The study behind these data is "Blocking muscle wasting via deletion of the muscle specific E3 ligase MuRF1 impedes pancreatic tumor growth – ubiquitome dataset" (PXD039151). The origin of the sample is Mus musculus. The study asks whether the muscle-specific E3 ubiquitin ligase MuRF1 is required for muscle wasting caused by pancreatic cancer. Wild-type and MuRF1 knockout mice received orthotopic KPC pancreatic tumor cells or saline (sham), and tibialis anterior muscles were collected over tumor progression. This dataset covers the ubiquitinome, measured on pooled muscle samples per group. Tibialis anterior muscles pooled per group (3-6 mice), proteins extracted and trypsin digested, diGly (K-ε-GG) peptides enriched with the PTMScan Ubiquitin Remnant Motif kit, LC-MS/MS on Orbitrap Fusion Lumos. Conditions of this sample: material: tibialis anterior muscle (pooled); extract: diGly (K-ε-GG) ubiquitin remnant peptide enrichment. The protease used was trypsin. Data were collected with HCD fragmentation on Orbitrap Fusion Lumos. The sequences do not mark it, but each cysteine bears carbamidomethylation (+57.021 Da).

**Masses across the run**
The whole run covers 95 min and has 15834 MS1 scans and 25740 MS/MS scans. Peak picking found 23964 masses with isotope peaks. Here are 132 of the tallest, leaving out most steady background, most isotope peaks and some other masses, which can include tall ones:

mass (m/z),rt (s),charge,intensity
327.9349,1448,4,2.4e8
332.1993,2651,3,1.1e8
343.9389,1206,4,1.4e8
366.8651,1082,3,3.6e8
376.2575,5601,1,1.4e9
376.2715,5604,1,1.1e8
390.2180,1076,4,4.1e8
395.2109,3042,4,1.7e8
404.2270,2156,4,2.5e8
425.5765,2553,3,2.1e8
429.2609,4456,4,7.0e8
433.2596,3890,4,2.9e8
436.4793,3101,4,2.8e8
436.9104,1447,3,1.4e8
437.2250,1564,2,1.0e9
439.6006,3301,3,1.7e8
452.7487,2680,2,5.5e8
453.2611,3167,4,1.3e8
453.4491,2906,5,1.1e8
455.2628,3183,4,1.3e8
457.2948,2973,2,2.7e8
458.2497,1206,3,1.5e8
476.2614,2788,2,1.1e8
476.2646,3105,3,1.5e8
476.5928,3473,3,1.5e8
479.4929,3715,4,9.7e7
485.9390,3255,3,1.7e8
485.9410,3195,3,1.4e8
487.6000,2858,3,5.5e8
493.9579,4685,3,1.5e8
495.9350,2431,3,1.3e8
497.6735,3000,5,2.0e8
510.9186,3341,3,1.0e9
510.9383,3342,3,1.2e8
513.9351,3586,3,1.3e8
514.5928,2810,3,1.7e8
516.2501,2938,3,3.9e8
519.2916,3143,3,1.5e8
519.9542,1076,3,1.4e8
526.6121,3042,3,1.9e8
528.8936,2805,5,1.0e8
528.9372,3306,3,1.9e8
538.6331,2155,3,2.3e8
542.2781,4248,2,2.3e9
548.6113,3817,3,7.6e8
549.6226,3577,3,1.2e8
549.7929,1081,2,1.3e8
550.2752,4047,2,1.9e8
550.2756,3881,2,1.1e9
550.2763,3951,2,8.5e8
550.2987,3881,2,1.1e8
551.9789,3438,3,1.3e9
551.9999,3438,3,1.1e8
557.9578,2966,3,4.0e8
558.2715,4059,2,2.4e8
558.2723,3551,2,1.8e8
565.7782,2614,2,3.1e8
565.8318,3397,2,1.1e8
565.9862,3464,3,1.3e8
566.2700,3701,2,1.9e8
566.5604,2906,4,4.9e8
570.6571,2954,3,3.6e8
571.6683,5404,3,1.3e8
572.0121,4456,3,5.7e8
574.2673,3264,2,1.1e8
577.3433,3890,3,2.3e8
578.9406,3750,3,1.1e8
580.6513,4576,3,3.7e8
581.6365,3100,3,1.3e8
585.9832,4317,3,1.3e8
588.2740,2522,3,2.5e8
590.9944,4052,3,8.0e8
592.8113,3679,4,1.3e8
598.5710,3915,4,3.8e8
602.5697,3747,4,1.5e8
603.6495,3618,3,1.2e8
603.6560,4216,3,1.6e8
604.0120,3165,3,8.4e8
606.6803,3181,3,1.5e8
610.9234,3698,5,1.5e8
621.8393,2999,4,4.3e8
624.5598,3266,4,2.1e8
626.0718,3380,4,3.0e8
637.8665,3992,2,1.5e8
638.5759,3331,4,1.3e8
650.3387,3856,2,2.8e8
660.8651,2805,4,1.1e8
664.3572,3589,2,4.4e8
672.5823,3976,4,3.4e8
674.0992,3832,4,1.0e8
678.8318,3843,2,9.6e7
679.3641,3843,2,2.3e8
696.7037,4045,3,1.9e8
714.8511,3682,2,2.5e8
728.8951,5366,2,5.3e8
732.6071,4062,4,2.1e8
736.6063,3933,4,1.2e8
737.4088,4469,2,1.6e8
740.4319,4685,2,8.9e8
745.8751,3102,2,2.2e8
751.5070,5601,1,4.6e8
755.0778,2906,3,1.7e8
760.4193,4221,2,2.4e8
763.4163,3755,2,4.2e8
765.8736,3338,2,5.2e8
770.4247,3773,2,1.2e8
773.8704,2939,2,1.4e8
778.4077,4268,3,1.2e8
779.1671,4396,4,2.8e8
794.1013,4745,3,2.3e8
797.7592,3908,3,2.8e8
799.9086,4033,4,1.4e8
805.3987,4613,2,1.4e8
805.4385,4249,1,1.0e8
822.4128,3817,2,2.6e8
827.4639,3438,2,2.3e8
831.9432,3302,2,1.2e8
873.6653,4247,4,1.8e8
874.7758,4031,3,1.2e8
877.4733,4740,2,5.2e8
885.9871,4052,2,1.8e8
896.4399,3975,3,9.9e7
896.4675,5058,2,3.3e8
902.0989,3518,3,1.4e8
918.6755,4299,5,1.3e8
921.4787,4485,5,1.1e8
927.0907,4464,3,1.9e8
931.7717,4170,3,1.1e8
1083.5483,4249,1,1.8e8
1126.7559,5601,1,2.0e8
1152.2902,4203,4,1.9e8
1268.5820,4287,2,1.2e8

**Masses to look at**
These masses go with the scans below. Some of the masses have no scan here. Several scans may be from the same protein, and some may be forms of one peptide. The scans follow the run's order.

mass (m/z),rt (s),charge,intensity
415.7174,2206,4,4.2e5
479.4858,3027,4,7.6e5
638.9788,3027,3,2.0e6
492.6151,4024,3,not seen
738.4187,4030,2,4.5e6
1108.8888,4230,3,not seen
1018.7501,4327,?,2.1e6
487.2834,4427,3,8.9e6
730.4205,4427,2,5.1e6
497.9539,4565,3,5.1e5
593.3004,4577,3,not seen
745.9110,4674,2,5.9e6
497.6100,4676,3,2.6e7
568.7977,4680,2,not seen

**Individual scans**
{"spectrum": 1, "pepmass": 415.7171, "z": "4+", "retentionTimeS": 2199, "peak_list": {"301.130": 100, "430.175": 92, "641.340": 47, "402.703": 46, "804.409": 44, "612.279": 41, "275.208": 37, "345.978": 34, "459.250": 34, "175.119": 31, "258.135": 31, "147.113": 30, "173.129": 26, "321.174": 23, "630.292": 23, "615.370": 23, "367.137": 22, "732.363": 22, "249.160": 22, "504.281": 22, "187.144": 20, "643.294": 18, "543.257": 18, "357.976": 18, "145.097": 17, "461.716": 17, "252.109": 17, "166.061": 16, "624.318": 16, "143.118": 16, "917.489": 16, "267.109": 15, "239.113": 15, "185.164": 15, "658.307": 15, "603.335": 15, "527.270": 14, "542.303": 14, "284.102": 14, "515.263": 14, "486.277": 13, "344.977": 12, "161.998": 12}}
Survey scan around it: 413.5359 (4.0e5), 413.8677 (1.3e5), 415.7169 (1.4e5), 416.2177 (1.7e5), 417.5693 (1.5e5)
Ion assignments: 147.113 = y1, 275.208 = y2, 504.281 = y4, 641.340 = y5, 321.174 = y5++, 804.409 = y6, 402.703 = y6++, 917.489 = y7, 459.250 = y7++, 301.130 = b2, 430.175 = b3, 543.257 = b4, 630.292 = b5, 486.277 = y4-H2O, 624.318 = y5-NH3, 612.279 = b5-H2O, 515.263 = a4, 239.113 = int HE-CO, 252.109 = int HN, 267.109 = int HE, 367.137 = int HND
Match: YHEISIIYHNDKK (confident, 99%)

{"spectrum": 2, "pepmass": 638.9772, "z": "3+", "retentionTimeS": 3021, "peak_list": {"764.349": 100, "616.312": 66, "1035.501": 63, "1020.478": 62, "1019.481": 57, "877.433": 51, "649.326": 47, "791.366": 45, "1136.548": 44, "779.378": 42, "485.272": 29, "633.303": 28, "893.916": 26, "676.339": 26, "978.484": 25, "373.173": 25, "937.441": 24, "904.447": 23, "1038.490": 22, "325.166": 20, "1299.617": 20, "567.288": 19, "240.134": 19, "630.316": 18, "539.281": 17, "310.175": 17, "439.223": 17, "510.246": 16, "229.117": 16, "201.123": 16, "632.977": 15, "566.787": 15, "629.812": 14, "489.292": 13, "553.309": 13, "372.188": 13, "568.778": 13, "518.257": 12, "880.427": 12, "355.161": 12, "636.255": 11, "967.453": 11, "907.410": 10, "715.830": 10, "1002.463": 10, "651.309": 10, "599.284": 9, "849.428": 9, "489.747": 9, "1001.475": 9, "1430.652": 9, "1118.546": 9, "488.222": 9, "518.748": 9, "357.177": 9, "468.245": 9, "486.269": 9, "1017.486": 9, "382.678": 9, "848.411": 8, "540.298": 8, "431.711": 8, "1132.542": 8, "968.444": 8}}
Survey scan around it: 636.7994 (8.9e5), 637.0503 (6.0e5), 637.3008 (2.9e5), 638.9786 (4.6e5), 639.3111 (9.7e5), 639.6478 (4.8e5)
Ion assignments: 489.292 = y3, 649.326 = y4, 325.166 = y4++, 764.349 = y5, 382.678 = y5++, 877.433 = y6, 439.223 = y6++, 978.484 = y7, 489.747 = y7++, 1035.501 = y8, 518.257 = y8++, 1136.548 = y9, 568.778 = y9++, 1299.617 = y10, 1430.652 = y11, 715.830 = y11++, 893.916 = y15++, 372.188 = b4, 485.272 = b5, 616.312 = b6, 779.378 = b7, 880.427 = b8, 937.441 = b9, 1038.490 = b10, 1017.486 = y8-H2O, 1118.546 = y9-H2O, 240.134 = b3-NH3, 355.161 = b4-NH3, 468.245 = b5-NH3, 599.284 = b6-NH3, 431.711 = b8-H2O++, 1020.478 = b10-H2O, 567.288 = b11-H2O++, 632.977 = precursor-H2O+++, 633.303 = precursor-NH3+++, 201.123 = int DI-CO, 229.117 = int DI, 357.177 = int GADI
Match: KGADIMYTGTLDCWRK (confident, 99%)

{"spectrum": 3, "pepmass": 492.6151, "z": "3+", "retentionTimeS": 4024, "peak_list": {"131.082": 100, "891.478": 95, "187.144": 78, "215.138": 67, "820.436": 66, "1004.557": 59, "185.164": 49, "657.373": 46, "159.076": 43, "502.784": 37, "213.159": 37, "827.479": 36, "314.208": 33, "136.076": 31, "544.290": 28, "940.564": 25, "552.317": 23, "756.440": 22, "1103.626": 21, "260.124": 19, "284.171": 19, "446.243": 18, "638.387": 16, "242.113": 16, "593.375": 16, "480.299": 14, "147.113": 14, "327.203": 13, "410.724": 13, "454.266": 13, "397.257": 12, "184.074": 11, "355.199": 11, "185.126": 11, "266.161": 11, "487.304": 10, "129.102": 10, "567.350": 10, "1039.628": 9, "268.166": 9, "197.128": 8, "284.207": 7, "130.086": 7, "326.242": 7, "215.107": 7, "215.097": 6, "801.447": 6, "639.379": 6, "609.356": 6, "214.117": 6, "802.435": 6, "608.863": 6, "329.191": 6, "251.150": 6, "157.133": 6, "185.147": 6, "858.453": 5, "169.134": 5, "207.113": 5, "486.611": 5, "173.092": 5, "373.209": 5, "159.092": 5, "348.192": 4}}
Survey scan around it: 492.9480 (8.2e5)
Ion assignments: 147.113 = y1, 284.171 = y2, 397.257 = y3, 544.290 = y4, 657.373 = y5, 329.191 = y5++, 820.436 = y6, 410.724 = y6++, 891.478 = y7, 446.243 = y7++, 1004.557 = y8, 502.784 = y8++, 1103.626 = y9, 552.317 = y9++, 608.863 = y10++, 159.076 = b2, 260.124 = b3, 373.209 = b4, 129.102 = y1-H2O, 130.086 = y1-NH3, 266.161 = y2-H2O, 593.375 = y5-CH4SO, 756.440 = y6-CH4SO, 827.479 = y7-CH4SO, 940.564 = y8-CH4SO, 1039.628 = y9-CH4SO, 242.113 = b3-H2O, 355.199 = b4-H2O, 454.266 = b5-H2O, 567.350 = b6-H2O, 638.387 = b7-H2O, 801.447 = b8-H2O, 131.082 = a2, 486.611 = precursor-H2O+++, 173.092 = int AT, 185.164 = int LV-CO, 187.144 = int TL-CO, 197.128 = int TL-H2O, 213.159 = int LV, 215.138 = int TL, 251.150 = int IH, 314.208 = int TLV, 326.242 = int LVL, 348.192 = int LAY, 136.076 = imm Y
Match: SATLVLAYLM[Oxidation]IHK (confident, 99%)

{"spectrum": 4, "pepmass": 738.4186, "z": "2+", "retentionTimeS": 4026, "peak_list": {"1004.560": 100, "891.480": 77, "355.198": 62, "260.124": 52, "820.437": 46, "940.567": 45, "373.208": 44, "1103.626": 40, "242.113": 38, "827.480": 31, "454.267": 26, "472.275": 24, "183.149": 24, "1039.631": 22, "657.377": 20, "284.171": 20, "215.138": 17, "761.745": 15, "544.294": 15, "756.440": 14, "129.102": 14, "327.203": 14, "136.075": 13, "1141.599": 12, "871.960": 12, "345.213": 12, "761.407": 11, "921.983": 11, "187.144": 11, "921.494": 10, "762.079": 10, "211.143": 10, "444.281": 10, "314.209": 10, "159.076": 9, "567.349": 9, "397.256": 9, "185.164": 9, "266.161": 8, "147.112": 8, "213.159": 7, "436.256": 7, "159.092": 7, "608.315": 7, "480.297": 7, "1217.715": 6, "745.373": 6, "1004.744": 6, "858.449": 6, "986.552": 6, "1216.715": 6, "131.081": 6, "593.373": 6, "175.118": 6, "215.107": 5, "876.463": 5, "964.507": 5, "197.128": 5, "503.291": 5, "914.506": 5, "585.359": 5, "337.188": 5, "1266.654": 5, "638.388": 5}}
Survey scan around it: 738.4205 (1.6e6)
Same neutral mass as scan 3, in a different charge state and at about the same time. Recurring here: that scan's y2, y3, y4, y5, y6, y7, y8 and y9.
Ion assignments: 147.112 = y1, 284.171 = y2, 397.256 = y3, 544.294 = y4, 657.377 = y5, 820.437 = y6, 891.480 = y7, 1004.560 = y8, 1103.626 = y9, 1216.715 = y10, 159.076 = b2, 260.124 = b3, 373.208 = b4, 472.275 = b5, 585.359 = b6, 129.102 = y1-H2O, 266.161 = y2-H2O, 593.373 = y5-CH4SO, 756.440 = y6-CH4SO, 827.480 = y7-CH4SO, 940.567 = y8-CH4SO, 1039.631 = y9-CH4SO, 242.113 = b3-H2O, 355.198 = b4-H2O, 454.267 = b5-H2O, 567.349 = b6-H2O, 638.388 = b7-H2O, 131.081 = a2, 345.213 = a4, 444.281 = a5, 185.164 = int LV-CO, 187.144 = int TL-CO, 197.128 = int TL-H2O, 213.159 = int LV, 215.138 = int TL, 314.209 = int TLV, 136.075 = imm Y, 1217.715 = y10 isotope
Match: SATLVLAYLM[Oxidation]IHK (confident, 99%)

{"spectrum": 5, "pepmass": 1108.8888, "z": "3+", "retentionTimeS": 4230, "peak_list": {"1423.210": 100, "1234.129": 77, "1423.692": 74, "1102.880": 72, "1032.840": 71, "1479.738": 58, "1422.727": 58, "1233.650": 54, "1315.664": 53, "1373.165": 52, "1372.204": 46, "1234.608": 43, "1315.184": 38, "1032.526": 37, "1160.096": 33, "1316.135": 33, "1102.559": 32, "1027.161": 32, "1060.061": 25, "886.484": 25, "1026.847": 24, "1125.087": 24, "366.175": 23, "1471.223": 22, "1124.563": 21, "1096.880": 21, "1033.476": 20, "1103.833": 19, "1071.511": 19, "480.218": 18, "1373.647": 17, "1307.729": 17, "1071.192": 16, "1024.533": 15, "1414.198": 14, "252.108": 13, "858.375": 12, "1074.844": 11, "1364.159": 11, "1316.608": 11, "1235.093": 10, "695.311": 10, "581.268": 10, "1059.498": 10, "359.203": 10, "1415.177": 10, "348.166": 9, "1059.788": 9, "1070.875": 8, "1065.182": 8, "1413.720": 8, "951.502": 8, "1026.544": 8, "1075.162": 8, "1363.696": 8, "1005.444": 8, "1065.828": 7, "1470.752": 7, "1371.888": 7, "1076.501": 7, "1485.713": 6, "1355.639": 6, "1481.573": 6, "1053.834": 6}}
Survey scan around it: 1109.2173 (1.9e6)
Ion assignments: 359.203 = y3, 1307.729 = y11, 886.484 = y15++, 1024.533 = y17++, 1060.061 = y18++, 1124.563 = y19++, 1160.096 = y20++, 1233.650 = y21++, 1315.184 = y22++, 1372.204 = y23++, 1422.727 = y24++, 1479.738 = y25++, 366.175 = b3, 480.218 = b4, 581.268 = b5, 695.311 = b6, 348.166 = b6++, 858.375 = b7, 1005.444 = b8, 1076.501 = b9, 1363.696 = y23-NH3++, 1413.720 = y24-H2O++, 1414.198 = y24-NH3++, 1470.752 = y25-H2O++, 1471.223 = y25-NH3++, 1102.559 = precursor-H2O+++, 1102.880 = precursor-NH3+++, 252.108 = int HN
Match: LDHNTNYFAEAFEHNGRPYSLLVYIPSR selected as M+1 (probable, 90%)

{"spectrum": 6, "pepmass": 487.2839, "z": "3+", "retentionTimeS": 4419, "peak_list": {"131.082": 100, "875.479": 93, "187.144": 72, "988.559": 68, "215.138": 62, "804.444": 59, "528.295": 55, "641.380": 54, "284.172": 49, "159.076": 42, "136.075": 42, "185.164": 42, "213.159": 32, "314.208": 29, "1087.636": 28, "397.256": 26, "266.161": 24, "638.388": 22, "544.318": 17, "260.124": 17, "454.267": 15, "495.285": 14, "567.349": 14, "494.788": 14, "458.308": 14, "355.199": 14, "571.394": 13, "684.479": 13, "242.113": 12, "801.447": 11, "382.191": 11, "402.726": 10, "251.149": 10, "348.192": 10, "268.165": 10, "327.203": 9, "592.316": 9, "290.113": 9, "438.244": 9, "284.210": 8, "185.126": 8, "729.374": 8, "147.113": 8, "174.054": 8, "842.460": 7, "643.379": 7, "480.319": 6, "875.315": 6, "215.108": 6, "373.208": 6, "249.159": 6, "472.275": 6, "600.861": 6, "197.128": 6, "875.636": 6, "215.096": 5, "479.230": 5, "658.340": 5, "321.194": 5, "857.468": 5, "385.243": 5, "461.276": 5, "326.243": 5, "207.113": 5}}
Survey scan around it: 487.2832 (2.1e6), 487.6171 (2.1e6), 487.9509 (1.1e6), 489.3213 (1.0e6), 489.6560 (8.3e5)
Relative to scan 4, this peptide measures about 15.99 Da lighter. Shared peaks include scan 4's b2, b3, b4, b5, y1, y2 and y3. Shifted by that mass: that scan's y4 to 528.295, y5 to 641.380, y6 to 804.444, y7 to 875.479, y8 to 988.559.
Ion assignments: 147.113 = y1, 284.172 = y2, 397.256 = y3, 528.295 = y4, 641.380 = y5, 321.194 = y5++, 804.444 = y6, 402.726 = y6++, 875.479 = y7, 438.244 = y7++, 988.559 = y8, 494.788 = y8++, 1087.636 = y9, 544.318 = y9++, 600.861 = y10++, 159.076 = b2, 260.124 = b3, 373.208 = b4, 472.275 = b5, 266.161 = y2-H2O, 242.113 = b3-H2O, 355.199 = b4-H2O, 454.267 = b5-H2O, 567.349 = b6-H2O, 638.388 = b7-H2O, 801.447 = b8-H2O, 131.082 = a2, 185.164 = int LV-CO, 187.144 = int TL-CO, 197.128 = int TL-H2O, 213.159 = int LV, 215.138 = int TL, 251.149 = int IH, 314.208 = int TLV, 326.243 = int LVL, 348.192 = int LAY, 382.191 = int MIH, 385.243 = int ATLV, 461.276 = int LAYL, 479.230 = int AYLM, 136.075 = imm Y, 495.285 = y8++ isotope
Match: SATLVLAYLMIHK (confident, 99%)

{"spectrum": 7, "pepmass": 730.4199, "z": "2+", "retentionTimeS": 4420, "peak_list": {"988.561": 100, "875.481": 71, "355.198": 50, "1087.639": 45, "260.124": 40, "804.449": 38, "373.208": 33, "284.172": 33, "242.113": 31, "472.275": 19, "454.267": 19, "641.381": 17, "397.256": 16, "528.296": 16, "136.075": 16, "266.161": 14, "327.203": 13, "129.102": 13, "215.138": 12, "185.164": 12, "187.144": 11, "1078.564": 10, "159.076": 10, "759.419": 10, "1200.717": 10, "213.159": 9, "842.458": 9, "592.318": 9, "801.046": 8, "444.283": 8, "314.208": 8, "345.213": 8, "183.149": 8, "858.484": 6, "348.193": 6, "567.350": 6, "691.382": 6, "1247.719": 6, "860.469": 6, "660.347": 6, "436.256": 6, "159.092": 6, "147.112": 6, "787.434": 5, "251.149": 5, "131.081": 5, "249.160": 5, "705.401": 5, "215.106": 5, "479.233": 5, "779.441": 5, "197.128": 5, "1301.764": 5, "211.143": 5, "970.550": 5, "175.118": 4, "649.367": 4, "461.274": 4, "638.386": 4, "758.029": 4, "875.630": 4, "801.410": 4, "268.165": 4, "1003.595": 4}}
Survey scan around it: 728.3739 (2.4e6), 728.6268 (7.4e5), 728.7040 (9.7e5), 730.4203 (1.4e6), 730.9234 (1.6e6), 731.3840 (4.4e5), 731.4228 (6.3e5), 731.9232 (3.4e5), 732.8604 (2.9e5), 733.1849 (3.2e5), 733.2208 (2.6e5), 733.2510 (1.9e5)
Same neutral mass as scan 6, in a different charge state and at about the same time. Shared peaks include scan 6's y2, y3, y4, y5, y6, y7, y8 and y9.
Ion assignments: 147.112 = y1, 284.172 = y2, 397.256 = y3, 528.296 = y4, 641.381 = y5, 804.449 = y6, 875.481 = y7, 988.561 = y8, 1087.639 = y9, 1200.717 = y10, 1301.764 = y11, 159.076 = b2, 260.124 = b3, 373.208 = b4, 472.275 = b5, 129.102 = y1-H2O, 266.161 = y2-H2O, 242.113 = b3-H2O, 355.198 = b4-H2O, 454.267 = b5-H2O, 567.350 = b6-H2O, 638.386 = b7-H2O, 131.081 = a2, 345.213 = a4, 444.283 = a5, 185.164 = int LV-CO, 187.144 = int TL-CO, 197.128 = int TL-H2O, 213.159 = int LV, 215.138 = int TL, 251.149 = int IH, 314.208 = int TLV, 348.193 = int LAY, 461.274 = int LAYL, 479.233 = int AYLM, 136.075 = imm Y
Match: SATLVLAYLMIHK (confident, 99%)

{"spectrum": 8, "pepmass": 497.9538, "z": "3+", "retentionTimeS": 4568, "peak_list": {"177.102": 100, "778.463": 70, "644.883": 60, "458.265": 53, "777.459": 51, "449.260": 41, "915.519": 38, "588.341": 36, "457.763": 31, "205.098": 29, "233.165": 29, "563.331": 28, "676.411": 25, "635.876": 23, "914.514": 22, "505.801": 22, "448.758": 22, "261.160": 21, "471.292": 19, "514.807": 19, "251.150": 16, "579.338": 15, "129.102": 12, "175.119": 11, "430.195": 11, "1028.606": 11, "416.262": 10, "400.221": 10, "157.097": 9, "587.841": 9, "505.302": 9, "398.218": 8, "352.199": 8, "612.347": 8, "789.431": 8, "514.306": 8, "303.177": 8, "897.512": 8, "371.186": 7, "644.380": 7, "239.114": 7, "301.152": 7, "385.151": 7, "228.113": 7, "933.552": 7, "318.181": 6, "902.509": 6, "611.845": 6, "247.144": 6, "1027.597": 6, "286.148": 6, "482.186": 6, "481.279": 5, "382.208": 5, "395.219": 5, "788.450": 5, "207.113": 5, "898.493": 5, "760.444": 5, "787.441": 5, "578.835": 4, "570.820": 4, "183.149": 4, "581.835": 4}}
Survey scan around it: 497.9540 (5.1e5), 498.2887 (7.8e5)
Ion assignments: 175.119 = y1, 303.177 = y2, 416.262 = y3, 563.331 = y4, 676.411 = y5, 777.459 = y6, 914.514 = y7, 457.763 = y7++, 1027.597 = y8, 514.306 = y8++, 587.841 = y9++, 644.380 = y10++, 205.098 = b2, 318.181 = b3, 286.148 = y2-NH3, 760.444 = y6-NH3, 448.758 = y7-H2O++, 505.302 = y8-H2O++, 578.835 = y9-H2O++, 635.876 = y10-NH3++, 177.102 = a2, 233.165 = int FL-CO, 239.114 = int HT, 251.150 = int LH, 261.160 = int FL, 352.199 = int LHT, 398.218 = int FLH
Match: GFLFLHTLFIQR (confident, 99%)

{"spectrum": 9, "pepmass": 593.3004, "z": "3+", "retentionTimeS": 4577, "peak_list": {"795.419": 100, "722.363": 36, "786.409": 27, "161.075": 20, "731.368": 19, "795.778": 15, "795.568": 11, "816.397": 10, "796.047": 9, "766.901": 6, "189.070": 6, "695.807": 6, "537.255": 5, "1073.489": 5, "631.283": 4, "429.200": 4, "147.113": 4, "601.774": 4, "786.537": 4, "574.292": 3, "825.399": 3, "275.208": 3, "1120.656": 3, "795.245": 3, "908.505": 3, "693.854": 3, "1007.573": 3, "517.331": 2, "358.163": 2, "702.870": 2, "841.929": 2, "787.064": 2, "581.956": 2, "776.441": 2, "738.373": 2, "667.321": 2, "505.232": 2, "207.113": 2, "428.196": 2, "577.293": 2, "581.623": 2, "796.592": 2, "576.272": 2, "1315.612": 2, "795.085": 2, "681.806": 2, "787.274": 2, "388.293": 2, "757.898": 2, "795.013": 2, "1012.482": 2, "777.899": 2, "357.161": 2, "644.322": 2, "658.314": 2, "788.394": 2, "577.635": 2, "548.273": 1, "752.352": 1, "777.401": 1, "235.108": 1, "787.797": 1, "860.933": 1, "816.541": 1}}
Ion assignments: none
Match: unknown

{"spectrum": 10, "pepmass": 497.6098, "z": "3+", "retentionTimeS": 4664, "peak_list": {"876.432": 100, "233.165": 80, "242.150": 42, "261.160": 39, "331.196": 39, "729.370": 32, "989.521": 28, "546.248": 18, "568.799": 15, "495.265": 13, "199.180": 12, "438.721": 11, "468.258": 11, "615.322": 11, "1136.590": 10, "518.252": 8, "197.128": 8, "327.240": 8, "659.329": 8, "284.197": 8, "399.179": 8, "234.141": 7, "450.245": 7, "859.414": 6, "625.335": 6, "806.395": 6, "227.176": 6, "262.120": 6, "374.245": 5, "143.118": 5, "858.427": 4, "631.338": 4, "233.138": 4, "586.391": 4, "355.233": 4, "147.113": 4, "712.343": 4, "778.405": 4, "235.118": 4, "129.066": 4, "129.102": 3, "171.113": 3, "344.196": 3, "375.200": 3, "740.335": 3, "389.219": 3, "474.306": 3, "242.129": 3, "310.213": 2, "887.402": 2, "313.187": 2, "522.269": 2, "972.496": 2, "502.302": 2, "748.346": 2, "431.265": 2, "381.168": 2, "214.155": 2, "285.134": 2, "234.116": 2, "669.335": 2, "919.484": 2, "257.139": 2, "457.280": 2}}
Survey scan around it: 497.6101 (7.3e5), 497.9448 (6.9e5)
Ion assignments: 147.113 = y1, 234.141 = y2, 331.196 = y3, 468.258 = y4, 615.322 = y5, 729.370 = y6, 876.432 = y7, 438.721 = y7++, 989.521 = y8, 495.265 = y8++, 1136.590 = y9, 568.799 = y9++, 625.335 = y10++, 129.066 = b2, 242.150 = b3, 355.233 = b4, 502.302 = b5, 129.102 = y1-H2O, 313.187 = y3-H2O, 450.245 = y4-H2O, 712.343 = y6-NH3, 858.427 = y7-H2O, 859.414 = y7-NH3, 972.496 = y8-NH3, 214.155 = a3, 327.240 = a4, 474.306 = a5, 143.118 = int GL-CO, 171.113 = int GL, 199.180 = int LL-CO, 227.176 = int LL, 233.165 = int LF-CO, 235.118 = int HP, 257.139 = int FH-CO, 261.160 = int LF, 262.120 = int FN, 284.197 = int GLL, 285.134 = int FH, 374.245 = int LLF, 375.200 = int IFN, 399.179 = int NFH, 431.265 = int GLLF, 522.269 = int FIFN, 546.248 = int FNFH
Match: AGLLFIFNFHPSK (confident, 99%)

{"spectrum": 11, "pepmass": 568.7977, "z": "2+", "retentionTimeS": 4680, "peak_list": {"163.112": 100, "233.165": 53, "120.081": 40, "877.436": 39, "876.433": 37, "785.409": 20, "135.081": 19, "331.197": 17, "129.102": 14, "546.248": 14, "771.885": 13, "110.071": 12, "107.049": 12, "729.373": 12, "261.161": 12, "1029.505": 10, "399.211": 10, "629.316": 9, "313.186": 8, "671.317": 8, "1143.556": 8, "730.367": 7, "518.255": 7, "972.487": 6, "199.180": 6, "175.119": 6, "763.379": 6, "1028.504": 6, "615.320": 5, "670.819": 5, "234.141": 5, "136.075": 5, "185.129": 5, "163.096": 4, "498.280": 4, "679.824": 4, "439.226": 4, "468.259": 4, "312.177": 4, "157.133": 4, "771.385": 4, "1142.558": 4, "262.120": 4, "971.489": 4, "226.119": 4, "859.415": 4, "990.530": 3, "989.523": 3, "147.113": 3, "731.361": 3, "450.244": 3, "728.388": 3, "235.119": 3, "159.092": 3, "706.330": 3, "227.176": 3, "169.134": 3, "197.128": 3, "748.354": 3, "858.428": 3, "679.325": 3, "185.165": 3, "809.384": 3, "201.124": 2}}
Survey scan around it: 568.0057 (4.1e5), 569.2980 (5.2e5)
Against scan 10, this peptide measures about 354.23 Da lighter. The peaks in common include scan 10's y1, y2, y3, y4, y5, y6, y7 and y8.
Ion assignments: 147.113 = y1, 234.141 = y2, 331.197 = y3, 468.259 = y4, 615.320 = y5, 729.373 = y6, 876.433 = y7, 989.523 = y8, 261.161 = b2, 129.102 = y1-H2O, 313.186 = y3-H2O, 450.244 = y4-H2O, 226.119 = y4-NH3++, 858.428 = y7-H2O, 859.415 = y7-NH3, 972.487 = b8-H2O, 233.165 = a2, 546.248 = int FNFH, 110.071 = imm H, 120.081 = imm F, 877.436 = y7 isotope, 990.530 = y8 isotope
Match: FIFNFHPSK (confident, 99%)

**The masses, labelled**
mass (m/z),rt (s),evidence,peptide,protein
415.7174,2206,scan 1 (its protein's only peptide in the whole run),YHEISIIYHNDKK,Lama4 (rests on one peptide)
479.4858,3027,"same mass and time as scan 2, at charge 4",KGADIMYTGTLDCWRK,Slc25a4
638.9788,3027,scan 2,KGADIMYTGTLDCWRK,Slc25a4
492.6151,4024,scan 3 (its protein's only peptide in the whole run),SATLVLAYLM[Oxidation]IHK,Dusp29 (rests on one peptide)
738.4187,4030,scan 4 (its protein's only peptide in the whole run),SATLVLAYLM[Oxidation]IHK,Dusp29 (rests on one peptide)
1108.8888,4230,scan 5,LDHNTNYFAEAFEHNGRPYSLLVYIPSR selected as M+1,Gbe1
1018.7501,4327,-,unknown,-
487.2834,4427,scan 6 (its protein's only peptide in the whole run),SATLVLAYLMIHK,Dusp29 (rests on one peptide)
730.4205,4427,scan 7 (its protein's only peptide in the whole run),SATLVLAYLMIHK,Dusp29 (rests on one peptide)
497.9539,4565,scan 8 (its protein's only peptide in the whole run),GFLFLHTLFIQR,Rhot1 (rests on one peptide)
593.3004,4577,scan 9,unknown,-
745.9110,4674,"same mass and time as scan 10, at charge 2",AGLLFIFNFHPSK,Gbe1
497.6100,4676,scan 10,AGLLFIFNFHPSK,Gbe1
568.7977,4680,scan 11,FIFNFHPSK,Gbe1

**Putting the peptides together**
- Scans 5, 10 and 11: 3 peptides of 1,4-alpha-glucan-branching enzyme (Gbe1, Q9D6Y9). These scans cover residues 619-631 and 663-690 of its 702 residues.